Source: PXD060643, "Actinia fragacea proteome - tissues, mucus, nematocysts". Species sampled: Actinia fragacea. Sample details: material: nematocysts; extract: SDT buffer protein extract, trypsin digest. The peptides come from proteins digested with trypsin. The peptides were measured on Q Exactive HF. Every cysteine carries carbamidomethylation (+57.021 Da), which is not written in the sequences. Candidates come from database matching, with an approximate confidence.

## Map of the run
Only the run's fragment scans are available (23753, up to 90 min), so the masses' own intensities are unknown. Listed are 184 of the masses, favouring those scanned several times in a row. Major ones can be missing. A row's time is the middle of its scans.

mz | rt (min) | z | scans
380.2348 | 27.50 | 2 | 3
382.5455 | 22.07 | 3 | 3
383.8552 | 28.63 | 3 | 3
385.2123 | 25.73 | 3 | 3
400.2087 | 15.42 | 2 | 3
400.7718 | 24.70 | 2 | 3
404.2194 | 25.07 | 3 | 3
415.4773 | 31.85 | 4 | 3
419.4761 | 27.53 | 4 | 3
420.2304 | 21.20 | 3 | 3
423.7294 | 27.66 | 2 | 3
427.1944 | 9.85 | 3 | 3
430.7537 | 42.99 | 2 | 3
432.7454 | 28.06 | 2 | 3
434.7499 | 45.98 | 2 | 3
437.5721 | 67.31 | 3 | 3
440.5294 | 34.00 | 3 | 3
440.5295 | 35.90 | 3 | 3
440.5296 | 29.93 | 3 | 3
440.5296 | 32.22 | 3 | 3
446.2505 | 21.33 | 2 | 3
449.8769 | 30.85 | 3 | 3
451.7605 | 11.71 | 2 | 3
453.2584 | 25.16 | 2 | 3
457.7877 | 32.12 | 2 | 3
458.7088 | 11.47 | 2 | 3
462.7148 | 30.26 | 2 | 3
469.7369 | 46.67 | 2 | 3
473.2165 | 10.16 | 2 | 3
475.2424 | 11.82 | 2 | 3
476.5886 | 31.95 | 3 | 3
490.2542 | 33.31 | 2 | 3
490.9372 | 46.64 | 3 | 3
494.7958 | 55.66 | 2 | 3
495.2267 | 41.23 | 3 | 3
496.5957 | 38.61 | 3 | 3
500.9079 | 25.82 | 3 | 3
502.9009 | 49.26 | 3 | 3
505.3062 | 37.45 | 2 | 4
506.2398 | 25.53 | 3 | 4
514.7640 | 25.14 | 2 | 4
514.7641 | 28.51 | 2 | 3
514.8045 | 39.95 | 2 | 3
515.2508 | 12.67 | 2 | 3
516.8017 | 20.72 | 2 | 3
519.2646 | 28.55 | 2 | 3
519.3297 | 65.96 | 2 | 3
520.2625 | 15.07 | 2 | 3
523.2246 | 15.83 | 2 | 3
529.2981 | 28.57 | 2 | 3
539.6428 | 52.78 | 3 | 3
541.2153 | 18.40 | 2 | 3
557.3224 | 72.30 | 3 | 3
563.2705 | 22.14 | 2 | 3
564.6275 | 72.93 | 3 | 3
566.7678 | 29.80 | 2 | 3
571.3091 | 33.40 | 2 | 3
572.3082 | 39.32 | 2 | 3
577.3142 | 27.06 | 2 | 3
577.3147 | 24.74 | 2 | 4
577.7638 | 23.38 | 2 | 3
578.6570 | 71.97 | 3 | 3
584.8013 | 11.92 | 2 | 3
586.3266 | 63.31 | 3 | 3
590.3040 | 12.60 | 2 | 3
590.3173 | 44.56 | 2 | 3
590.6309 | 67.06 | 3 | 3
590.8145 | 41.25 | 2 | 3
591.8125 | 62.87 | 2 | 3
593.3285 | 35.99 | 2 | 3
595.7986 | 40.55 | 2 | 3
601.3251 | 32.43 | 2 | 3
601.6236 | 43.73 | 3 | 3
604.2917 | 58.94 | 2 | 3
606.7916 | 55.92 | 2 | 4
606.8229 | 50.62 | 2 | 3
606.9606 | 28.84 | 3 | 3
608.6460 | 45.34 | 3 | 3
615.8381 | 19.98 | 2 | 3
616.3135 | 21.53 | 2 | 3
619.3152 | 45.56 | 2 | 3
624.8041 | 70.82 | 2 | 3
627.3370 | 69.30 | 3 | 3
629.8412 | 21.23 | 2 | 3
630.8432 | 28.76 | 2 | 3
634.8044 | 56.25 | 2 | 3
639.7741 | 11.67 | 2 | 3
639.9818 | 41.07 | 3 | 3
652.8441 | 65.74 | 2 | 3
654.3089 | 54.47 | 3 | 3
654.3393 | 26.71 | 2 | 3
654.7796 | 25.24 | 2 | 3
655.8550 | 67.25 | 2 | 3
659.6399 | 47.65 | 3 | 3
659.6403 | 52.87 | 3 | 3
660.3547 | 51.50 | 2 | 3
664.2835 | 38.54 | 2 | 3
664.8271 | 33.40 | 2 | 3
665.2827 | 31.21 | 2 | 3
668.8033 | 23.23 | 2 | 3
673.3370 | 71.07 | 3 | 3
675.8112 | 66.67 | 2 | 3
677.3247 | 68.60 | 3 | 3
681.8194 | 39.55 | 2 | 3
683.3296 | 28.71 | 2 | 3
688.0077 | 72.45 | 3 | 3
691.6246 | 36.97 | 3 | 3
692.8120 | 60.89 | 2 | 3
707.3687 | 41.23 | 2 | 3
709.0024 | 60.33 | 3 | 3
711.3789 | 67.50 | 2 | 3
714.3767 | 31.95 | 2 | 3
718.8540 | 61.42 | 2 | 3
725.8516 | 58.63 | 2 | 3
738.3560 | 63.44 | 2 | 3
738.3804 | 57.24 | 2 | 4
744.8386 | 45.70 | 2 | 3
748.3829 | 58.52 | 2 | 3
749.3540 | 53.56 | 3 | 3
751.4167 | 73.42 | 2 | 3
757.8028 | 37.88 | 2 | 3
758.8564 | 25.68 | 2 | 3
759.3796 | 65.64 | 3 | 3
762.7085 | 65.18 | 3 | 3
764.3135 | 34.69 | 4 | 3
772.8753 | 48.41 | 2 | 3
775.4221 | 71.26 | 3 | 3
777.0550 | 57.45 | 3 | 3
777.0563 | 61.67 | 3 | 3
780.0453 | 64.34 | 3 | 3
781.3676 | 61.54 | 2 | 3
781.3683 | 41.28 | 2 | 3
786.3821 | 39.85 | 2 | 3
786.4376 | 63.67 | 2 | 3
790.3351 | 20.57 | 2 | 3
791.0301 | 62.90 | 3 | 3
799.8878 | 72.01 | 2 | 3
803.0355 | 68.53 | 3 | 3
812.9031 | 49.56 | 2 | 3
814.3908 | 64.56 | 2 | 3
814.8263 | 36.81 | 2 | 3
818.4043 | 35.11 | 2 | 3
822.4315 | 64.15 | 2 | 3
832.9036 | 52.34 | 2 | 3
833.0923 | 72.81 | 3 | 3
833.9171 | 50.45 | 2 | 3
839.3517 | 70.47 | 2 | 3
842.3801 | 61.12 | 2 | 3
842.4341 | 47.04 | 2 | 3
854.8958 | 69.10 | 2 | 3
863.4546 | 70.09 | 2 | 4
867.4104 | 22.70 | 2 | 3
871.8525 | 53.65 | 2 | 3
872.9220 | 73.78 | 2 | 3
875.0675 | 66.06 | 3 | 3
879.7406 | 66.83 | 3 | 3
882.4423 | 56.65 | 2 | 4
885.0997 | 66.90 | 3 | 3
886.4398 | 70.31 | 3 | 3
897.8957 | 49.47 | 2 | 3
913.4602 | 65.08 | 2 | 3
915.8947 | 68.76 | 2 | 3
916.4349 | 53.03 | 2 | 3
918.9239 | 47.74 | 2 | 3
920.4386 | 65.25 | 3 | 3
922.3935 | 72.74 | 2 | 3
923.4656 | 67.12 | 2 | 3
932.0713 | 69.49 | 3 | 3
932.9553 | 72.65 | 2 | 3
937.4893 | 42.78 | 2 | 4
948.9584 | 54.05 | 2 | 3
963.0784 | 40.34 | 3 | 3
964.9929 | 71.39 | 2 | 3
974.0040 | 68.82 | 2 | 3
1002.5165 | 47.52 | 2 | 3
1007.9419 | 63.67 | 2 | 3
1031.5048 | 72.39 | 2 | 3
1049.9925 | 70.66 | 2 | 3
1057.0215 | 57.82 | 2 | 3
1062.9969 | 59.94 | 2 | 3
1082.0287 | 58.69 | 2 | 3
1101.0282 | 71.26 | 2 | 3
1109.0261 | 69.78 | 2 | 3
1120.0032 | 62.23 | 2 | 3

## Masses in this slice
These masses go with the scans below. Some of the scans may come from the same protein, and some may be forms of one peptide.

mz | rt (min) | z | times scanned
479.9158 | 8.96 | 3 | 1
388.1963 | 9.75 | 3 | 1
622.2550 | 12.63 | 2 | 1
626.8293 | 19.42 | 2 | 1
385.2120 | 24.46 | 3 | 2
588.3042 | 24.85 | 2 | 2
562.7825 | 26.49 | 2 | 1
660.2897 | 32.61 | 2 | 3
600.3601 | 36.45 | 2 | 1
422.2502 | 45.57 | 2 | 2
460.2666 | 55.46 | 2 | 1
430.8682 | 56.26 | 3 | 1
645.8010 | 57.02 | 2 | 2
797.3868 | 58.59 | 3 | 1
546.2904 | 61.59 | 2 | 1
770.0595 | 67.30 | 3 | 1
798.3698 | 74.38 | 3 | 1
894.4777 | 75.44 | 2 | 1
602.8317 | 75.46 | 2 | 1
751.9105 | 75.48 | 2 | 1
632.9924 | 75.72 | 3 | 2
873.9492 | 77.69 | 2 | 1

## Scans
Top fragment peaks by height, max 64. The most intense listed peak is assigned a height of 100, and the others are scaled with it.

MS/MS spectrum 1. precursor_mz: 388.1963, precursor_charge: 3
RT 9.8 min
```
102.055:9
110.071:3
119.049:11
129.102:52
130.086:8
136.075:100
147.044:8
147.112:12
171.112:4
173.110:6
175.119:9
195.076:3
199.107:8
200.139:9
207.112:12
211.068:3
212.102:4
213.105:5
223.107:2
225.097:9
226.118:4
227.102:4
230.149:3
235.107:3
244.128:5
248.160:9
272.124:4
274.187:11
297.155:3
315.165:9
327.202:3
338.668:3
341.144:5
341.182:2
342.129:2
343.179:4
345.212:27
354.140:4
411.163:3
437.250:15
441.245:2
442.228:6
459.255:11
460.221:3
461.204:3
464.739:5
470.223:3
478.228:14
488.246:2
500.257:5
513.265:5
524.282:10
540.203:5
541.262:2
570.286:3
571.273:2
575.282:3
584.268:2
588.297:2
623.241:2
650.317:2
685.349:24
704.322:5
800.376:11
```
Annotation:
136.08: immonium Y
129.10: y1-H2O
345.21: y3
685.35: y6
478.23: b4
207.11: a2
147.11: y1
800.38: y7
459.26: y4
102.06: immonium E
315.17: internal AKD
200.14: internal AK
248.16: y2
199.11: internal PT
130.09: y1-NH3
173.11: y3^2
442.23: y4-NH3
464.74: y8^2
341.14: internal PEN
704.32: b6
244.13: internal KD
500.26: y9^2
171.11: internal PT-CO
227.10: internal PE
343.18: y6^2
212.10: internal NP
235.11: b2
230.15: y2-H2O
327.20: y3-H2O
470.22: internal KDPE
570.29: y5-H2O
461.20: b4-NH3
575.28: b5
460.22: b4-H2O
441.25: y4-H2O
341.18: internal KDP
571.27: y5-NH3
588.30: y5
342.13: internal DPE
Suggested sequence: YAKDPENPTK 99%
Source protein: Large ribosomal subunit protein uL22 (LOC116294631, A0A6P8HZM7, Actinia tenebrosa)

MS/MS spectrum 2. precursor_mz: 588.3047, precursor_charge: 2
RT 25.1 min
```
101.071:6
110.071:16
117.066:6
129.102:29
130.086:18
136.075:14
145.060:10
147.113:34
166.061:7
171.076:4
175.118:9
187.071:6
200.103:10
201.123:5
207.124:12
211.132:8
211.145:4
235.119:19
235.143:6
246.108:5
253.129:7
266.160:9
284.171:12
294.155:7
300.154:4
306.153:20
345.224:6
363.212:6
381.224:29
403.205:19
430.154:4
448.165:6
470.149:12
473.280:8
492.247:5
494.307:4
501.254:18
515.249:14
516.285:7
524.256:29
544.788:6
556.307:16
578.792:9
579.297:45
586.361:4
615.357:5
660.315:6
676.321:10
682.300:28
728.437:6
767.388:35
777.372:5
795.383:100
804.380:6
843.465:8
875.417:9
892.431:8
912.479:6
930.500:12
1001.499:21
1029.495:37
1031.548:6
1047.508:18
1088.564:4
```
Annotation: none made
Suggested sequence: unassigned

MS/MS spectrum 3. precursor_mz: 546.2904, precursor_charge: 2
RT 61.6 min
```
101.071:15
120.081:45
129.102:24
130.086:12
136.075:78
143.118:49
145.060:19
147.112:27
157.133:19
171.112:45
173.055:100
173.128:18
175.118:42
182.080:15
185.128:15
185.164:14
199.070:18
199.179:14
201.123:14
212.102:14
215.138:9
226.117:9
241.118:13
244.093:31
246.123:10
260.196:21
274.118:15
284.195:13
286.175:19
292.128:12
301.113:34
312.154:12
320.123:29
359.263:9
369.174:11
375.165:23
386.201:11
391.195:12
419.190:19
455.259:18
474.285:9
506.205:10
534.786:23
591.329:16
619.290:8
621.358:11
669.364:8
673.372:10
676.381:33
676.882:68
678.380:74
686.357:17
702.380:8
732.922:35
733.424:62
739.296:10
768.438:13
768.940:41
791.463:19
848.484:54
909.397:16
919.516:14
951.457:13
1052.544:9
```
Annotation:
173.06: b2
678.38: y6
848.48: y8
120.08: immonium F
301.11: b4
244.09: b3
320.12: internal GFD
147.11: y1
129.10: y1-H2O
260.20: y2
145.06: a2
419.19: internal GFDV
791.46: y7
919.52: y9
130.09: y1-NH3
621.36: y5
359.26: y3
474.29: y4
Suggested sequence: DGAGLGFDVLK 99%
Source protein: DELTA-actitoxin-Afr1a (B9W5G6, Actinia fragacea)

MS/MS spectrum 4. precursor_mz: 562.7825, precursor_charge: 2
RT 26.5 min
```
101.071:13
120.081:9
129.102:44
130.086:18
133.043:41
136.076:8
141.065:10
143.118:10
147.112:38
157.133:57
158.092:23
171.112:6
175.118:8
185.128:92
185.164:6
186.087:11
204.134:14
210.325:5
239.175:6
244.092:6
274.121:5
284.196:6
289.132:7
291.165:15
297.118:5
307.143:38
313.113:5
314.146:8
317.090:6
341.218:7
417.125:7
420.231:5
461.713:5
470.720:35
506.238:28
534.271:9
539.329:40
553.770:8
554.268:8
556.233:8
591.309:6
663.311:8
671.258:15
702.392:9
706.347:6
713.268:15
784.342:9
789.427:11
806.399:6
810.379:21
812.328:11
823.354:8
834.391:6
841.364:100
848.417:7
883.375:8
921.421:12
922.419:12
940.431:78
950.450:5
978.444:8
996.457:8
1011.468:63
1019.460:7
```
Annotation:
841.36: y8
185.13: b2
940.43: y9
1011.47: y10
157.13: a2
129.10: y1-H2O
147.11: y1
470.72: y9^2
506.24: y10^2
130.09: y1-NH3
671.26: y6
291.17: y3
204.13: y2
922.42: y9-H2O
921.42: b9
143.12: internal AV-CO
784.34: y7
978.44: b10
554.27: p-NH3^2
823.35: y8-H2O
553.77: p-H2O^2
341.22: b4
171.11: internal AV
834.39: b8
284.20: b3
806.40: a8
244.09: internal NE
591.31: b6
461.71: y9-H2O^2
950.45: a10
Suggested sequence: IAVGIDNESGK + a sodium ion in place of a proton (+21.982 Da) (site open) 90%
Source protein: DELTA-actitoxin-Afr1a (B9W5G6, Actinia fragacea)

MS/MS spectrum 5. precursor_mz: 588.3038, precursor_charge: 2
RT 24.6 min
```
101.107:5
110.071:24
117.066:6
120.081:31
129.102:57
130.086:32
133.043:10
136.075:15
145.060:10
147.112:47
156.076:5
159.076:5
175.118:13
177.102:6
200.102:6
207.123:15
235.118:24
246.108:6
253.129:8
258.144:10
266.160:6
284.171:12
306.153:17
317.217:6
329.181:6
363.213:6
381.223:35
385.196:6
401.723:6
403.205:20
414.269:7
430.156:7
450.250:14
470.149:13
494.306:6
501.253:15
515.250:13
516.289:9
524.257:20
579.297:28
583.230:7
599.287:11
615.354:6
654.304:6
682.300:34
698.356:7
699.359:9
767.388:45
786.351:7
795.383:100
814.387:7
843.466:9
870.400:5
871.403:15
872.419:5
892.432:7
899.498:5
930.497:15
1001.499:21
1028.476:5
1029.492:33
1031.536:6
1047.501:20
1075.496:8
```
Annotation:
795.38: b8
129.10: y1-H2O
147.11: y1
767.39: a8
381.22: y3
682.30: b7
1029.49: b10
130.09: y1-NH3
579.30: p-H2O^2
235.12: internal PH
110.07: immonium H
1001.50: a10
207.12: internal PH-CO
930.50: y8
470.15: b5
515.25: b10^2
284.17: y2
145.06: b2
843.47: y7
583.23: b6
892.43: b9
363.21: y3-H2O
654.30: a7
117.07: a2
266.16: y2-H2O
1031.54: y9
494.31: y4
246.11: b3
101.11: immonium K
159.08: internal GT
Suggested sequence: SGTSDIVLPHK and a sodium ion in place of a proton (+21.982 Da), position not fixed by the fragments 90%
Source protein: DELTA-actitoxin-Afr1a (B9W5G6, Actinia fragacea)

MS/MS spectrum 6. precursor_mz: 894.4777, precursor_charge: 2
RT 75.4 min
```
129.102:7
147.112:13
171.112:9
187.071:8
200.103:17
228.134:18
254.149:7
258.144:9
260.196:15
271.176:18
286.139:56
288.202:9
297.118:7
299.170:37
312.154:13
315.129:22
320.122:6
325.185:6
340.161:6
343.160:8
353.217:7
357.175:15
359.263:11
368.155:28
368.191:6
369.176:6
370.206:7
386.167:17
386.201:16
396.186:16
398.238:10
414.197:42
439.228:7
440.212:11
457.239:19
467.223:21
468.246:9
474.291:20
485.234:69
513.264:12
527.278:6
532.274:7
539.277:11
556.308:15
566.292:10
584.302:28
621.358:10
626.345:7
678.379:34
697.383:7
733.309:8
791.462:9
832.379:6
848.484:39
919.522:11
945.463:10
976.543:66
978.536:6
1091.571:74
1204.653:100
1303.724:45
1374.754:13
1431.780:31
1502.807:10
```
Compared with scan 3, this peptide measures about 696.37 Da heavier. The peaks in common include that scan's y2, y3, y4, y5, y6, y7, y8 and y9.
Annotation:
1204.65: y12
1091.57: y11
485.23: b6
976.54: y10
286.14: b3
1303.72: y13
414.20: b5
848.48: y8
299.17: internal VAGA
678.38: y6
1431.78: y15
584.30: b7
467.22: b6-H2O
474.29: y4
457.24: a6
228.13: internal VAG
200.10: internal AGA
396.19: b5-H2O
386.20: a5
556.31: a7
357.18: b4
260.20: y2
1374.75: y14
147.11: y1
359.26: y3
919.52: y9
1502.81: y16
621.36: y5
566.29: b7-H2O
258.14: a3
791.46: y7
171.11: internal VA
187.07: b2
343.16: internal DVAG
129.10: y1-H2O
697.38: b8
320.12: internal GFD
Suggested sequence: ADVAGAVIDGAGLGFDVLK 99%
Source protein: DELTA-actitoxin-Afr1a (B9W5G6, Actinia fragacea)

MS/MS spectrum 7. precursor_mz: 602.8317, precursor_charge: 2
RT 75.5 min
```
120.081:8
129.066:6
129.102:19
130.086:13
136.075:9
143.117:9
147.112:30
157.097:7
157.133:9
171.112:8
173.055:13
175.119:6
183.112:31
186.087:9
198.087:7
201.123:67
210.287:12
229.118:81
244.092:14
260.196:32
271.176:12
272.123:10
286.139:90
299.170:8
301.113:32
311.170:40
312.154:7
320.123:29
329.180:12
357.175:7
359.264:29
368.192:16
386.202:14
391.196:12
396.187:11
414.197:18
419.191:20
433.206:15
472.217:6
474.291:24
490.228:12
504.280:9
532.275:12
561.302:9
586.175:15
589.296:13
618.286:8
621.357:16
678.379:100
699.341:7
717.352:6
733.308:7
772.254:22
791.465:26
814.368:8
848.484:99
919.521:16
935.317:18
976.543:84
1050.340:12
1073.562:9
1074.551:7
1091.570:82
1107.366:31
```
Against scan 3, this peptide measures about 113.08 Da heavier. Shared peaks include scan 3's y2, y3, y4, y5, y6, y7, y8 and y9. Shifted by that mass: that scan's b2 to 286.14 (b3 here), b3 to 357.18 (b4 here), b4 to 414.20 (b5 here).
Annotation:
678.38: y6
848.48: y8
286.14: b3
976.54: y10
1091.57: y11
229.12: b2
201.12: a2
301.11: internal DGAG
260.20: y2
147.11: y1
359.26: y3
320.12: internal GFD
791.47: y7
474.29: y4
419.19: internal GFDV
129.10: y1-H2O
414.20: b5
919.52: y9
621.36: y5
433.21: internal LGFD
244.09: internal DGA
386.20: a5
173.06: internal DG
130.09: y1-NH3
329.18: a4
396.19: b5-H2O
1073.56: y11-H2O
143.12: internal GL-CO
186.09: internal GAG
120.08: immonium F
171.11: internal GL
299.17: internal GAGL
357.18: b4
1074.55: y11-NH3
129.07: internal GA
Suggested sequence: IDGAGLGFDVLK 99%
Source protein: DELTA-actitoxin-Afr1a (B9W5G6, Actinia fragacea)

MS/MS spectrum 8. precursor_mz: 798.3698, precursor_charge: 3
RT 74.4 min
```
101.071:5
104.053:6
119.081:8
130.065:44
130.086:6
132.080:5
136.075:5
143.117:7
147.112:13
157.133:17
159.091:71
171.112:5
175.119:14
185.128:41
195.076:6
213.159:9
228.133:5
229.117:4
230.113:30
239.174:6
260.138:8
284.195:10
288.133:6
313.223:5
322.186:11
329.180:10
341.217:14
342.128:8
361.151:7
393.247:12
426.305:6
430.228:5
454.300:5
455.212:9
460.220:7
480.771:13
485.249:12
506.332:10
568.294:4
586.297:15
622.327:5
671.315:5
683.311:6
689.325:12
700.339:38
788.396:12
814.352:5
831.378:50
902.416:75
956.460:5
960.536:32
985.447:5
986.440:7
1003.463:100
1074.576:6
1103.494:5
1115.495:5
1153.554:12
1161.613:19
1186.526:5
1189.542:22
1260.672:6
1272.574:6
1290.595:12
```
Annotation:
1003.46: y8
902.42: y7
159.09: immonium W
831.38: y6
185.13: b2
700.34: y5
1189.54: y9
157.13: a2
586.30: y4
341.22: b4
175.12: y1
1290.60: y10
485.25: y3
322.19: y2
284.20: b3
260.14: internal TW-CO
986.44: y8-NH3
143.12: internal AV-CO
460.22: internal TWTA
288.13: internal TW
1272.57: y10-H2O
683.31: y5-NH3
426.31: a5
104.05: immonium M
814.35: y6-NH3
136.08: immonium Y
171.11: internal AV
956.46: b10
454.30: b5
985.45: y8-H2O
228.13: internal AVG
313.22: a4
1186.53: b12-H2O
1103.49: b11
229.12: internal ID
Suggested sequence: IAVGIDNESGM(ox)TWTAMNTYFR 99%
Source protein: a variant or close relative of DELTA-actitoxin-Afr1a (B9W5G6, Actinia fragacea)

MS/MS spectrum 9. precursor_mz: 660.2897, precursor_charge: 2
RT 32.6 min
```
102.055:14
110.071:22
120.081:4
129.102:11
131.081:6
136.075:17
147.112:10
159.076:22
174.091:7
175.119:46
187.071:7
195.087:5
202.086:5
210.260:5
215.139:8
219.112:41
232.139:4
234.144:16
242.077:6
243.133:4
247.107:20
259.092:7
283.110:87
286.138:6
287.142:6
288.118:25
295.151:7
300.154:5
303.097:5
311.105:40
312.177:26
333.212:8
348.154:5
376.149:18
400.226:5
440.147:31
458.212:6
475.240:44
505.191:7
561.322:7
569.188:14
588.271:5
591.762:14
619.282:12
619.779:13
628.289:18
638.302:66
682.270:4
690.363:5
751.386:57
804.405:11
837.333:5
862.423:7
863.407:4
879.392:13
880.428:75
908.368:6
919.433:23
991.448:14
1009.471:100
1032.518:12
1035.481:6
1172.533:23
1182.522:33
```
Annotation:
1009.47: y7
283.11: a2
880.43: y6
638.30: y4
751.39: y5
175.12: y1
475.24: y3
311.11: b2
440.15: b3
312.18: y2
1172.53: y8
110.07: immonium H
247.11: b2-CH4SO
376.15: b3-CH4SO
628.29: p-CH4SO^2
136.08: immonium Y
102.06: immonium E
569.19: b4
215.14: internal EL-CO
259.09: internal EE
505.19: b4-CH4SO
862.42: y6-H2O
295.15: y2-NH3
458.21: y3-NH3
243.13: internal EL
682.27: b5
863.41: y6-NH3
Suggested sequence: M(ox)YEELYYHR 99%
Source protein: DELTA-actitoxin-Afr1a (B9W5G6, Actinia fragacea)

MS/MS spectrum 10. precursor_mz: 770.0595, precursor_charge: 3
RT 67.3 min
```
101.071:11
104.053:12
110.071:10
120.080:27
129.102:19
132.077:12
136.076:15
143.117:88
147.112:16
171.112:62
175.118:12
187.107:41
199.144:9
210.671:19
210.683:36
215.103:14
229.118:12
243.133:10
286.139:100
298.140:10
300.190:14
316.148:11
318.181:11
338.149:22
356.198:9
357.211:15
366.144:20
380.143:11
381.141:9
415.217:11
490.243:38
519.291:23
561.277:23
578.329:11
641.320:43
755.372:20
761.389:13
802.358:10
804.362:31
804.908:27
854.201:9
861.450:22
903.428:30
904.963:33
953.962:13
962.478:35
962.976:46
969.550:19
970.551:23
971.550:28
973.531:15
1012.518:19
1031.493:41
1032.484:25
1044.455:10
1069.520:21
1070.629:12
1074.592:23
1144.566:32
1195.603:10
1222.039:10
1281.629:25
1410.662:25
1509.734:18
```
Annotation:
286.14: b3
143.12: a2
171.11: b2
962.98: y17^2 isotope
641.32: y11^2
187.11: internal DV-CO
1031.49: y9
490.24: y4
962.48: y17^2
904.96: y16^2
1144.57: y10
804.36: y7
903.43: y8
804.91: y14^2
1410.66: y12
1281.63: y11
561.28: y5
861.45: y15^2
1069.52: y19^2
755.37: y13^2
1509.73: y13
215.10: internal DV
300.19: internal SLV
953.96: y17-NH3^2
175.12: y1
229.12: internal LD
104.05: immonium M
415.22: internal VDSL
316.15: internal DSL
101.07: immonium Q
298.14: internal EAP
110.07: immonium H
199.14: internal VV
Suggested sequence: GLDVDSLVVEHIQVNEAPSMR 99%
Source protein: Large ribosomal subunit protein uL22 (LOC116294631, A0A6P8HZM7, Actinia tenebrosa)

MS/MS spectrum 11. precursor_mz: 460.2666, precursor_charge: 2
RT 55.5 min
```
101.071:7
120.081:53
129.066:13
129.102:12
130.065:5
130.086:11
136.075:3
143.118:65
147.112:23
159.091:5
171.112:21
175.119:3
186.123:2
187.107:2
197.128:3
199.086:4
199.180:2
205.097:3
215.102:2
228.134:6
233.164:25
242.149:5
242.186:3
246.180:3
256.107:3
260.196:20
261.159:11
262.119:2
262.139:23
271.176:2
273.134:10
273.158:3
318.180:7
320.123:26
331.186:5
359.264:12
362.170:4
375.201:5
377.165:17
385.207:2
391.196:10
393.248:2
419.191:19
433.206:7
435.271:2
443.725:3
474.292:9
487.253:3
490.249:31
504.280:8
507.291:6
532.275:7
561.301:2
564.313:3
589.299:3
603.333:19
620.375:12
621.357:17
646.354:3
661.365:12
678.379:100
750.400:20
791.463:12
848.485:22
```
Compared with scan 3, the neutral mass is about 172.05 Da lighter. The peaks in common include scan 3's y1, y2, y3, y4, y5, y6, y7 and y8. Shifted by that mass: scan 3's b4 to 129.07 (b2 here).
Annotation:
678.38: y6
143.12: internal GL-CO
120.08: immonium F
320.12: internal GFD
147.11: y1
848.49: y8
171.11: internal GL
260.20: y2
419.19: internal GFDV
621.36: y5
129.07: b2
129.10: y1-H2O
359.26: y3
791.46: y7
130.09: y1-NH3
474.29: y4
433.21: internal LGFD
101.07: a2
318.18: internal LGF
228.13: internal GLG
375.20: internal GLGF
242.15: b3
362.17: internal FDV
205.10: internal GF
242.19: y2-H2O
215.10: internal DV
187.11: internal DV-CO
Suggested sequence: AGLGFDVLK 99%
Source protein: DELTA-actitoxin-Afr1a (B9W5G6, Actinia fragacea)

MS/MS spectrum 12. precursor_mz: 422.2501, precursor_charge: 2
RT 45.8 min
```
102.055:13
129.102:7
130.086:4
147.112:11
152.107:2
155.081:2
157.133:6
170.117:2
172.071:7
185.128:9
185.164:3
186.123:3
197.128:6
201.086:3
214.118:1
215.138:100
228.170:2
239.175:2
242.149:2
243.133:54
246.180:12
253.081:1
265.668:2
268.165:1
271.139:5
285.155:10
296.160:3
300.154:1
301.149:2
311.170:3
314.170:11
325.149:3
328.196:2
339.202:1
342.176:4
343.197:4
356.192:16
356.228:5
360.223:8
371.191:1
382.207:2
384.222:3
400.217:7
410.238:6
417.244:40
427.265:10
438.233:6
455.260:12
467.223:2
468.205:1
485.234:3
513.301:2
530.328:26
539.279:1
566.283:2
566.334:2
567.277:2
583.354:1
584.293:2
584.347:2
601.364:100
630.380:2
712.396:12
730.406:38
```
Annotation:
601.36: y6
215.14: a2
243.13: b2
417.24: y4
730.41: y7
530.33: y5
356.19: internal ALGN
102.06: immonium E
246.18: y2
712.40: y7-H2O
147.11: y1
314.17: b3
285.16: internal LGN
185.13: internal AL
360.22: y3
400.22: y4-NH3
172.07: internal GN
129.10: y1-H2O
157.13: internal AL-CO
271.14: internal GNV
343.20: y3-NH3
130.09: y1-NH3
296.16: b3-H2O
384.22: internal LGNV
186.12: internal NV-CO
201.09: internal EA
265.67: y5^2
242.15: internal ALG
513.30: y5-NH3
228.17: y2-H2O
371.19: internal EALG
214.12: internal NV
Suggested sequence: LEALGNVK 99%
Source protein: DELTA-actitoxin-Afr1a (B9W5G6, Actinia fragacea)

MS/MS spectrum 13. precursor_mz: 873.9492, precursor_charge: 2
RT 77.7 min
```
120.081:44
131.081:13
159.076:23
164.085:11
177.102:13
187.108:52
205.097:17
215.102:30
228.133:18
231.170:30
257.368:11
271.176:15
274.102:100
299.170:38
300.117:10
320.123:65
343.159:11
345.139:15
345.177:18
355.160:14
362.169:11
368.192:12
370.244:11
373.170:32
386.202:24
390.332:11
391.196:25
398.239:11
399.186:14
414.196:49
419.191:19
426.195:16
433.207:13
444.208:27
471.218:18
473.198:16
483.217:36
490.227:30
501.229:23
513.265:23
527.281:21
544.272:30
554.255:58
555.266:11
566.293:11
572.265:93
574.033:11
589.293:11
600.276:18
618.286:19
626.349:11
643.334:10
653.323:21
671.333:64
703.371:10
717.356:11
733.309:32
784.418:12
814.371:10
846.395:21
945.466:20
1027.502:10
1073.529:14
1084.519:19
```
Annotation:
274.10: b3
572.27: b7
320.12: internal GFD
671.33: b8
554.26: b7-H2O
187.11: internal DV-CO
120.08: immonium F
299.17: internal VAGA
483.22: b6-H2O
373.17: b4
544.27: a7
215.10: internal DV
231.17: y2
444.21: b5
501.23: b6
159.08: b2
653.32: b8-H2O
945.47: y10-H2O
419.19: internal GFDV
1084.52: b13
345.18: a4
228.13: internal VAG
205.10: internal GF
426.20: b5-H2O
355.16: b4-H2O
433.21: internal LGFD
131.08: a2
177.10: internal GF-CO
784.42: b9
362.17: internal FDV
343.16: internal DVAG
643.33: a8
1027.50: b12
Suggested sequence: SADVAGAVIDGAGLGFDVL 99%
Source protein: DELTA-actitoxin-Afr1a (B9W5G6, Actinia fragacea)

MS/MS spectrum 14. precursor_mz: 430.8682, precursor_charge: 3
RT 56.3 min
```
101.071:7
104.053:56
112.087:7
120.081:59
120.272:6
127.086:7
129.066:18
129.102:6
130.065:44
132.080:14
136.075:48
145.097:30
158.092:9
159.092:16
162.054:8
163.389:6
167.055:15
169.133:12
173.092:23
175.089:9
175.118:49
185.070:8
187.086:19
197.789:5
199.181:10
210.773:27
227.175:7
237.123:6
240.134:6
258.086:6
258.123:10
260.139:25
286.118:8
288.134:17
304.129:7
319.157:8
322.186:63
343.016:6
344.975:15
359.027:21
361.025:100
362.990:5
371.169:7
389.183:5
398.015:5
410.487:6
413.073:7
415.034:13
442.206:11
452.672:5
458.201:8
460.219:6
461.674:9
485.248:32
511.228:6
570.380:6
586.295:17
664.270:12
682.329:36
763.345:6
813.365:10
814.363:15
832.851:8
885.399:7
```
Against scan 8, this peptide measures about 1102.50 Da lighter. The peaks in common include scan 8's y1, y2, y3 and y4.
Annotation:
322.19: y2
120.08: immonium F
104.05: immonium M
175.12: y1
136.08: immonium Y
682.33: y5-H2O
485.25: y3
145.10: internal TA-CO
260.14: a2
173.09: internal TA
288.13: b2
586.30: y4
159.09: immonium W
814.36: y6-NH3
442.21: b4-H2O
813.37: y6-H2O
158.09: y1-NH3
112.09: immonium R-NH3
371.17: b3-H2O
885.40: y7-NH3
460.22: b4
389.18: b3
Suggested sequence: TWTAMNTYFR 99%
Source protein: DELTA-actitoxin-Afr1a (B9W5G6, Actinia fragacea)

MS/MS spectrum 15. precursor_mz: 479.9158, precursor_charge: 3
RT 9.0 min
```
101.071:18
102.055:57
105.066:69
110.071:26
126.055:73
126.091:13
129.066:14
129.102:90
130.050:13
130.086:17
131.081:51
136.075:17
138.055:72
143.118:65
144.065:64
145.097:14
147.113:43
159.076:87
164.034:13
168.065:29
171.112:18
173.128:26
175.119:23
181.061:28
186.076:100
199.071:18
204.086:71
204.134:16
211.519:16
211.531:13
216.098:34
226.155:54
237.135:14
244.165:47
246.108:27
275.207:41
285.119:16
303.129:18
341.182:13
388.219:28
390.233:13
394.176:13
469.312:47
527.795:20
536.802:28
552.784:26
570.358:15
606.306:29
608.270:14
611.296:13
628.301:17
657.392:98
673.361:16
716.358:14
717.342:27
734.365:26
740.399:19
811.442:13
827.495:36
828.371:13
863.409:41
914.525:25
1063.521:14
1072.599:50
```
Annotation:
186.08: ox HexNAc-H2O
657.39: y6
129.10: y1-H2O
159.08: b2
138.06: ox HexNAc fragment
204.09: ox HexNAc
143.12: internal GI-CO
144.07: ox HexNAc fragment
226.16: y2-H2O
131.08: a2
1072.60: Y0
469.31: y4
244.17: y2
147.11: y1
827.50: y8
168.07: ox HexNAc-2H2O
536.80: Y0^2
246.11: b3
914.53: y9
303.13: b4
171.11: internal GI
130.09: y1-NH3
285.12: b4-H2O
570.36: y5
Suggested sequence: TGSGISTPKPK + O-linked sugar of composition HexNAc1Hex1 (+365.132 Da) (site open) 90%
Source protein: Keratin-associated protein 10-1-like (LOC116286649, A0A6P8H111, Actinia tenebrosa) (or a close relative)

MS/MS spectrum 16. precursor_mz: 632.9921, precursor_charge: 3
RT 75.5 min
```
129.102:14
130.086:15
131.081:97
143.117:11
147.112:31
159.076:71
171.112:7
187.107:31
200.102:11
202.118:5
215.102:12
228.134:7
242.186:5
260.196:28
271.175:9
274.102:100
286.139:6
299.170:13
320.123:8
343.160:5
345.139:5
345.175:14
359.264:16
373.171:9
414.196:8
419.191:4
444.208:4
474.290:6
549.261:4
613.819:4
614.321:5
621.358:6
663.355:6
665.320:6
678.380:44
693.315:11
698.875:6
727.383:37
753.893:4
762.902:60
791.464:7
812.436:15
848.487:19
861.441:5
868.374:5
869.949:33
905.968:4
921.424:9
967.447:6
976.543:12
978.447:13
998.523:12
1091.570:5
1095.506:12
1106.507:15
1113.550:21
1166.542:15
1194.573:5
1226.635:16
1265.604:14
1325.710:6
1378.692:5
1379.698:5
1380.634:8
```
Against scan 6, the neutral mass is about 109.01 Da heavier. Shared peaks include scan 6's y2, y3, y4, y5, y6, y7, y8 and y10.
Annotation:
274.10: b3
131.08: a2
159.08: b2
762.90: y16^2
678.38: y6
727.38: y15^2
869.95: y18^2
147.11: y1
187.11: internal DV-CO
260.20: y2
1113.55: y11
848.49: y8
1226.64: y12
359.26: y3
812.44: y17^2
1106.51: b13
130.09: y1-NH3
345.18: a4
129.10: y1-H2O
299.17: internal VAGA
978.45: b11
215.10: internal DV
976.54: y10
200.10: internal AGA
143.12: internal VA-CO
921.42: b10
373.17: b4
320.12: internal GFD
791.46: y7
171.11: internal VA
228.13: internal VAG
286.14: internal ADV
474.29: y4
1325.71: y13
698.88: y14^2
621.36: y5
663.36: y13^2
343.16: internal DVAG
861.44: y18-NH3^2
242.19: y2-H2O
614.32: y12^2 isotope
613.82: y12^2
419.19: internal GFDV
753.89: y16-H2O^2
444.21: b5
Suggested sequence: SADVAGAVIDGAGLGFDVLK, carrying a sodium ion in place of a proton (+21.982 Da) at an undetermined site 90%
Source protein: DELTA-actitoxin-Afr1a (B9W5G6, Actinia fragacea)

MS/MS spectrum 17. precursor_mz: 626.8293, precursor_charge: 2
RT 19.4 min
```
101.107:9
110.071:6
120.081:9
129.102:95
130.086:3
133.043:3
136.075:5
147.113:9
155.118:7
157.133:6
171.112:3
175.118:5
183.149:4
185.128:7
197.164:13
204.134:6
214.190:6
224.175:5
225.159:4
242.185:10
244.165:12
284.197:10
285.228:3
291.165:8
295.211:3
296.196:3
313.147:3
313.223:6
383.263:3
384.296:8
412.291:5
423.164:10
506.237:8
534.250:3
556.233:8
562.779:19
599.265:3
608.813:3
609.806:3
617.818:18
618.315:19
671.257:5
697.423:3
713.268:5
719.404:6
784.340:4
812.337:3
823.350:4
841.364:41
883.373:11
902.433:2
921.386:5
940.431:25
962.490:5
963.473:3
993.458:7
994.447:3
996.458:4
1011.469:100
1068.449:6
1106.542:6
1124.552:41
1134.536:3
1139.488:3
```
Relative to scan 4, the neutral mass is about 128.09 Da heavier. Shared peaks include that scan's y2, y3, y6, y7, y8, y9, y10 and y10^2. Moved by the same mass: that scan's b2 to 313.22 (b3 here), b3 to 412.29 (b4 here), b6 to 719.40 (b7 here), b8 to 962.49 (b9 here), b10 to 1106.54 (b11 here).
Annotation:
1011.47: y10
129.10: y1-H2O
841.36: y8
1124.55: y11
940.43: y9
562.78: y11^2
618.32: p-NH3^2
617.82: p-H2O^2
242.19: b2
284.20: internal IAV
101.11: a1
147.11: y1
291.17: y3
384.30: a4
506.24: y10^2
993.46: y10-H2O
185.13: internal IA
214.19: a2
157.13: internal IA-CO
313.22: b3
204.13: y2
1106.54: b11
719.40: b7
962.49: b9
224.18: b2-H2O
412.29: b4
671.26: y6
784.34: y7
225.16: b2-NH3
823.35: y8-H2O
296.20: b3-NH3
130.09: y1-NH3
285.23: a3
534.25: y5
994.45: y10-NH3
295.21: b3-H2O
171.11: internal AV
Suggested sequence: KIAVGIDNESGK and a sodium ion in place of a proton (+21.982 Da), position not fixed by the fragments 90%
Source protein: DELTA-actitoxin-Afr1a (B9W5G6, Actinia fragacea)

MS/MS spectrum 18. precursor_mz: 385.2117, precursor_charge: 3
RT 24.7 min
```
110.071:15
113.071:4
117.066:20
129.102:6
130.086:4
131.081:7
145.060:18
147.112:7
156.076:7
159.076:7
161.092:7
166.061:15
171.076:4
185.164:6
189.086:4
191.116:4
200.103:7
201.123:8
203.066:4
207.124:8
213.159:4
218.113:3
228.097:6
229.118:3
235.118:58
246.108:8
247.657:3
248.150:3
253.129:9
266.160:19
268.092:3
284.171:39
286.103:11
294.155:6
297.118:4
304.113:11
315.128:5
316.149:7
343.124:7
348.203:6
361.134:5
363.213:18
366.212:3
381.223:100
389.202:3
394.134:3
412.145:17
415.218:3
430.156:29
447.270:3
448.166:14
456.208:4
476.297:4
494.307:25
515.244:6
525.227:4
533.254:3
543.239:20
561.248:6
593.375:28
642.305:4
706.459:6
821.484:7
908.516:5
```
Against scan 5, this peptide measures about 21.98 Da lighter. Shared peaks include scan 5's b2, b3, y1, y2, y3 and y4. Moved by the same mass: that scan's b5 to 448.17, b6 to 561.25, y7 to 821.48, y8 to 908.52.
Annotation:
381.22: y3
235.12: internal PH
284.17: y2
430.16: b5-H2O
593.38: y5
494.31: y4
543.24: b6-H2O
117.07: a2
266.16: y2-H2O
363.21: y3-H2O
145.06: b2
110.07: immonium H
448.17: b5
286.10: internal TSD-H2O
304.11: internal TSD
246.11: b3
207.12: internal PH-CO
201.12: internal DI-CO
131.08: internal GT-CO
159.08: internal GT
147.11: y1
161.09: internal TS-CO
821.48: y7
316.15: internal SDI
129.10: y1-H2O
185.16: internal IV-CO
348.20: internal LPH
706.46: y6
561.25: b6
228.10: b3-H2O
361.13: internal GTSD
908.52: y8
315.13: b4-H2O
130.09: y1-NH3
189.09: internal TS
191.12: y3^2
213.16: internal IV
203.07: internal SD
642.31: b7-H2O
171.08: internal TS-H2O
476.30: y4-H2O
533.25: a6
218.11: a3
229.12: internal DI
247.66: y4^2
415.22: internal SDIV
447.27: internal VLPH
Suggested sequence: SGTSDIVLPHK 99%
Source protein: DELTA-actitoxin-Afr1a (B9W5G6, Actinia fragacea)

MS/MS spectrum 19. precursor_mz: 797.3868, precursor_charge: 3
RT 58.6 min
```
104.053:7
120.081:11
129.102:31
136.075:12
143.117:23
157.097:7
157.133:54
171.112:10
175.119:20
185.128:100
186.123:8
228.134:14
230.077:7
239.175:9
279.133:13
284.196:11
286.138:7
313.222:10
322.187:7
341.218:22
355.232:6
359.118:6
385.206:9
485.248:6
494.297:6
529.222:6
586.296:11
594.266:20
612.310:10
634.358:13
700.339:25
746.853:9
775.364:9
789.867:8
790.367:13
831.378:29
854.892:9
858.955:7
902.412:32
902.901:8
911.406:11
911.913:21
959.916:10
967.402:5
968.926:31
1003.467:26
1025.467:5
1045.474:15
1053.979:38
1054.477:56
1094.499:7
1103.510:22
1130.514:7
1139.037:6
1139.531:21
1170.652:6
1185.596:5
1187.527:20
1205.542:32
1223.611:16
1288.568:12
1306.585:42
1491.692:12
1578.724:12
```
Relative to scan 14, the neutral mass is about 1099.56 Da heavier. The peaks in common include scan 14's y1, y2, y3 and y4.
Annotation:
185.13: b2
1054.48: y18^2 isotope
157.13: a2
1306.59: y10
1053.98: y18^2
902.41: y7
1205.54: y9
968.93: y16^2
129.10: internal VG-CO
831.38: y6
1003.47: y8
700.34: y5
143.12: internal AV-CO
1103.51: y19^2
341.22: b4
911.91: y15^2 isotope
594.27: y9-H2O^2
175.12: y1
1187.53: y9-H2O
1045.47: y18-NH3^2
228.13: internal AVG
790.37: y13^2 isotope
1491.69: y12
136.08: immonium Y
1578.72: y13
1288.57: y10-H2O
911.41: y15^2
586.30: y4
120.08: immonium F
284.20: b3
171.11: internal AV
313.22: a4
959.92: y16-H2O^2
385.21: internal VGID
789.87: y13^2
186.12: internal GK
902.90: y15-NH3^2
230.08: internal DN
1094.50: y19-H2O^2
322.19: y2
104.05: immonium M
1130.51: y20-NH3^2
157.10: internal VG
286.14: internal GID
1139.04: y20^2
359.12: internal DNE
485.25: y3
1025.47: y17^2
1185.60: b12
Suggested sequence: IAVGIDNESGKTW(ox)TAMNTYFR 99%
Source protein: DELTA-actitoxin-Afr1a (B9W5G6, Actinia fragacea)

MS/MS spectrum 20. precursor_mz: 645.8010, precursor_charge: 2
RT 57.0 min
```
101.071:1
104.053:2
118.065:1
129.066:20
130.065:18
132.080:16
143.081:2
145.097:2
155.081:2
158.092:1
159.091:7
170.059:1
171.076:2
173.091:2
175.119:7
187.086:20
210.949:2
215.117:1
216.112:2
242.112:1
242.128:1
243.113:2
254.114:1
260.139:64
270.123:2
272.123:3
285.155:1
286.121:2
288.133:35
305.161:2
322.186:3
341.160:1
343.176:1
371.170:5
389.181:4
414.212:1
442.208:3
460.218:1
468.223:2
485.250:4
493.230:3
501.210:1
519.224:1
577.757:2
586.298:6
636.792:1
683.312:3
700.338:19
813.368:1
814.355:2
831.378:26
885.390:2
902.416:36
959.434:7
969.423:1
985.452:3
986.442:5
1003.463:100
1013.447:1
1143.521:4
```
The same neutral mass as scan 14, in a different charge state. The peaks in common include that scan's b2, b3, b4, y1, y2, y3 and y4.
Annotation:
1003.46: y8
260.14: a2
902.42: y7
288.13: b2
831.38: y6
700.34: y5
175.12: y1
159.09: immonium W
586.30: y4
371.17: b3-H2O
986.44: y8-NH3
485.25: y3
389.18: b3
985.45: y8-H2O
322.19: y2
442.21: b4-H2O
493.23: y8-H2O^2
683.31: y5-NH3
270.12: b2-H2O
305.16: y2-NH3
104.05: immonium M
814.36: y6-NH3
173.09: internal TA
885.39: y7-NH3
468.22: y3-NH3
145.10: internal TA-CO
155.08: internal TA-H2O
460.22: b4
813.37: y6-H2O
158.09: y1-NH3
636.79: p-H2O^2
Suggested sequence: TWTAMNTYFR 99%
Source protein: DELTA-actitoxin-Afr1a (B9W5G6, Actinia fragacea)

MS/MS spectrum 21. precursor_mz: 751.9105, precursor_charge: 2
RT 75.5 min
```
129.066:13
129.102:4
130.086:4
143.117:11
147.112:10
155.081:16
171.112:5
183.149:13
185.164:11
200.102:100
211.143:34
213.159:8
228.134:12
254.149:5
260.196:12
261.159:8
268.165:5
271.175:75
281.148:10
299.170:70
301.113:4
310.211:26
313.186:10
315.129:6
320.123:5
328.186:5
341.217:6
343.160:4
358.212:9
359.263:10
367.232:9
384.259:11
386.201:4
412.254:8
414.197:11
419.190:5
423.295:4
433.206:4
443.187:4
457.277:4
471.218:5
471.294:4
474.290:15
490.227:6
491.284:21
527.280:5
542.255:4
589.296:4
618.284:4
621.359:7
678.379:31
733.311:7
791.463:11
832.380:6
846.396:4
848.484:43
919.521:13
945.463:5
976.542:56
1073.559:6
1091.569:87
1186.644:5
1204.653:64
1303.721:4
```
Compared with scan 6, this peptide measures about 285.13 Da lighter. The peaks in common include scan 6's y6, y7, y8, y9, y10, y11, y12 and y13. Moved by the same mass: scan 6's b5 to 129.07 (b2 here), b6 to 200.10 (b3 here), b7 to 299.17 (b4 here), b8 to 412.25 (b5 here).
Annotation:
200.10: b3
1091.57: y11
271.18: a4
299.17: b4
1204.65: y12
976.54: y10
848.48: y8
678.38: y6
474.29: y4
129.07: b2
919.52: y9
228.13: internal GAV
260.20: y2
143.12: internal AV-CO
791.46: y7
185.16: internal VI-CO
384.26: a5
359.26: y3
147.11: y1
213.16: internal VI
412.25: b5
621.36: y5
341.22: internal GAVI
1073.56: y11-H2O
419.19: internal GFDV
1186.64: y12-H2O
320.12: internal GFD
171.11: internal AV
328.19: internal VID
527.28: b6
1303.72: y13
433.21: internal LGFD
129.10: y1-H2O
130.09: y1-NH3
301.11: internal DGAG
Suggested sequence: AGAVIDGAGLGFDVLK 99%
Source protein: DELTA-actitoxin-Afr1a (B9W5G6, Actinia fragacea)

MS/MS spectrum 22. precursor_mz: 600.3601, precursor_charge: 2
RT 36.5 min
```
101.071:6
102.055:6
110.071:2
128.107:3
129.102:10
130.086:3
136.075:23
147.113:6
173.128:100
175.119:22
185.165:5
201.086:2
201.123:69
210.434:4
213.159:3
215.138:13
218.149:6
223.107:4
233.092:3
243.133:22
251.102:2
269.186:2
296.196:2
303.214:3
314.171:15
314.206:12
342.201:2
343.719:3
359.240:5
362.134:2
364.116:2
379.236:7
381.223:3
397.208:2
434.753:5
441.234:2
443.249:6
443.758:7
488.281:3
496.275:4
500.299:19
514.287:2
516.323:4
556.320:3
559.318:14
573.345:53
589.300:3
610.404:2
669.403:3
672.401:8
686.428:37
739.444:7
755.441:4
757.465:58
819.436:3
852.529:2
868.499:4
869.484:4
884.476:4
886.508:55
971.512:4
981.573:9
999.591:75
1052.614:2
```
Annotation:
173.13: a2
999.59: y9
201.12: b2
757.47: y7
886.51: y8
573.35: y5
686.43: y6
243.13: internal LE
175.12: y1
500.30: y9^2
314.17: internal LEA
215.14: internal LE-CO
314.21: b3
981.57: y9-H2O
379.24: y7^2
443.76: y8^2
102.06: immonium E
443.25: b4
434.75: y8-H2O^2
185.17: internal VL-CO
516.32: y4
869.48: y8-NH3
868.50: y8-H2O
496.28: b5-H2O
213.16: internal VL
303.21: y2
556.32: y5-NH3
343.72: y6^2
669.40: y6-NH3
201.09: internal EA
514.29: b5
296.20: b3-H2O
342.20: internal VLE
Suggested sequence: TVLEALGNVKR 99%
Source protein: DELTA-actitoxin-Afr1a (B9W5G6, Actinia fragacea)

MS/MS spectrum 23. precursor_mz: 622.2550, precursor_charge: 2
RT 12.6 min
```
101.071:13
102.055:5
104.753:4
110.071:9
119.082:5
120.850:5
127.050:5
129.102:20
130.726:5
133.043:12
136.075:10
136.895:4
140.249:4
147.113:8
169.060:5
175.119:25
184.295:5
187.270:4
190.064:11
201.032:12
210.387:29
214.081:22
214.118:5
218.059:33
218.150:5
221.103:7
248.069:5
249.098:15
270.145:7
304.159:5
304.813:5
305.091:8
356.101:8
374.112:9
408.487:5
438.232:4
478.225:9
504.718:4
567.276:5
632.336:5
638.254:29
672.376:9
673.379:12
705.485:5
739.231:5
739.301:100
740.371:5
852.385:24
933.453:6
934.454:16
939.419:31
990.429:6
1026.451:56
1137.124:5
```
Annotation:
739.30: y6
1026.45: y9
218.06: b2
939.42: y8
638.25: y5
175.12: y1
852.39: y7
133.04: immonium C(cam)
190.06: a2
478.23: y4
374.11: b4-H2O
305.09: b3
102.06: immonium E
248.07: internal CS
304.16: y2
504.72: y9-H2O^2
Suggested sequence: GCSSITCSSER 99%
Source protein: Keratin-associated protein 10-1-like (LOC116286649, A0A6P8H111, Actinia tenebrosa) (or a close relative)

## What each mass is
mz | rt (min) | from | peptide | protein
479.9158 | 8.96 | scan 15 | TGSGISTPKPK + O-linked sugar of composition HexNAc1Hex1 (+365.132 Da) (site open) | Keratin-associated protein 10-1-like (A0A6P8H111) (or a close relative)
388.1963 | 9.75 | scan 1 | YAKDPENPTK | Large ribosomal subunit protein uL22 (A0A6P8HZM7)
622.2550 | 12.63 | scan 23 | GCSSITCSSER | Keratin-associated protein 10-1-like (A0A6P8H111) (or a close relative)
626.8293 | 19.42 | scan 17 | KIAVGIDNESGK plus a sodium ion in place of a proton (+21.982 Da), site not determined | DELTA-actitoxin-Afr1a (B9W5G6)
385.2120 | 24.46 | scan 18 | SGTSDIVLPHK | DELTA-actitoxin-Afr1a (B9W5G6)
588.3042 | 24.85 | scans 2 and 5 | SGTSDIVLPHK + a sodium ion in place of a proton (+21.982 Da) (site open) | DELTA-actitoxin-Afr1a (B9W5G6)
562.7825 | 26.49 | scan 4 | IAVGIDNESGK, carrying a sodium ion in place of a proton (+21.982 Da) at an undetermined site | DELTA-actitoxin-Afr1a (B9W5G6)
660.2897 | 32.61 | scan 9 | M(ox)YEELYYHR | DELTA-actitoxin-Afr1a (B9W5G6)
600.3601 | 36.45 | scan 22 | TVLEALGNVKR | DELTA-actitoxin-Afr1a (B9W5G6)
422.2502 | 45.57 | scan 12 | LEALGNVK | DELTA-actitoxin-Afr1a (B9W5G6)
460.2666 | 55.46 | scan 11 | AGLGFDVLK | DELTA-actitoxin-Afr1a (B9W5G6)
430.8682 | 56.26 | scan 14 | TWTAMNTYFR | DELTA-actitoxin-Afr1a (B9W5G6)
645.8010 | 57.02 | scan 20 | TWTAMNTYFR | DELTA-actitoxin-Afr1a (B9W5G6)
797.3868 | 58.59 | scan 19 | IAVGIDNESGKTW(ox)TAMNTYFR | DELTA-actitoxin-Afr1a (B9W5G6)
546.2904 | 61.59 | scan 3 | DGAGLGFDVLK | DELTA-actitoxin-Afr1a (B9W5G6)
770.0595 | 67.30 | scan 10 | GLDVDSLVVEHIQVNEAPSMR | Large ribosomal subunit protein uL22 (A0A6P8HZM7)
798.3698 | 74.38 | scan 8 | IAVGIDNESGM(ox)TWTAMNTYFR | a variant or close relative of DELTA-actitoxin-Afr1a (B9W5G6)
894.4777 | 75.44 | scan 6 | ADVAGAVIDGAGLGFDVLK | DELTA-actitoxin-Afr1a (B9W5G6)
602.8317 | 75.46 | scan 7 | IDGAGLGFDVLK | DELTA-actitoxin-Afr1a (B9W5G6)
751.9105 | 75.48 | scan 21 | AGAVIDGAGLGFDVLK | DELTA-actitoxin-Afr1a (B9W5G6)
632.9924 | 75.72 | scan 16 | SADVAGAVIDGAGLGFDVLK with a sodium ion in place of a proton (+21.982 Da) (unlocalised) | DELTA-actitoxin-Afr1a (B9W5G6)
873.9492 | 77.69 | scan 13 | SADVAGAVIDGAGLGFDVL | DELTA-actitoxin-Afr1a (B9W5G6)

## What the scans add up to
- Scans 1 and 10: 2 peptides of Large ribosomal subunit protein uL22 (LOC116294631, A0A6P8HZM7, Actinia tenebrosa). These scans cover residues 15-24 and 119-139 of its 196 residues.
- Scans 3, 4, 5, 6, 7, 8, 9, 11, 12, 13, 14, 16, 17, 18, 19, 20, 21 and 22: 16 peptides of DELTA-actitoxin-Afr1a (B9W5G6, Actinia fragacea) or of its close relatives.
- Scans 15 and 23: 2 peptides of Keratin-associated protein 10-1-like (LOC116286649, A0A6P8H111, Actinia tenebrosa). These scans cover residues 220-230 and 398-408 of its 432 residues.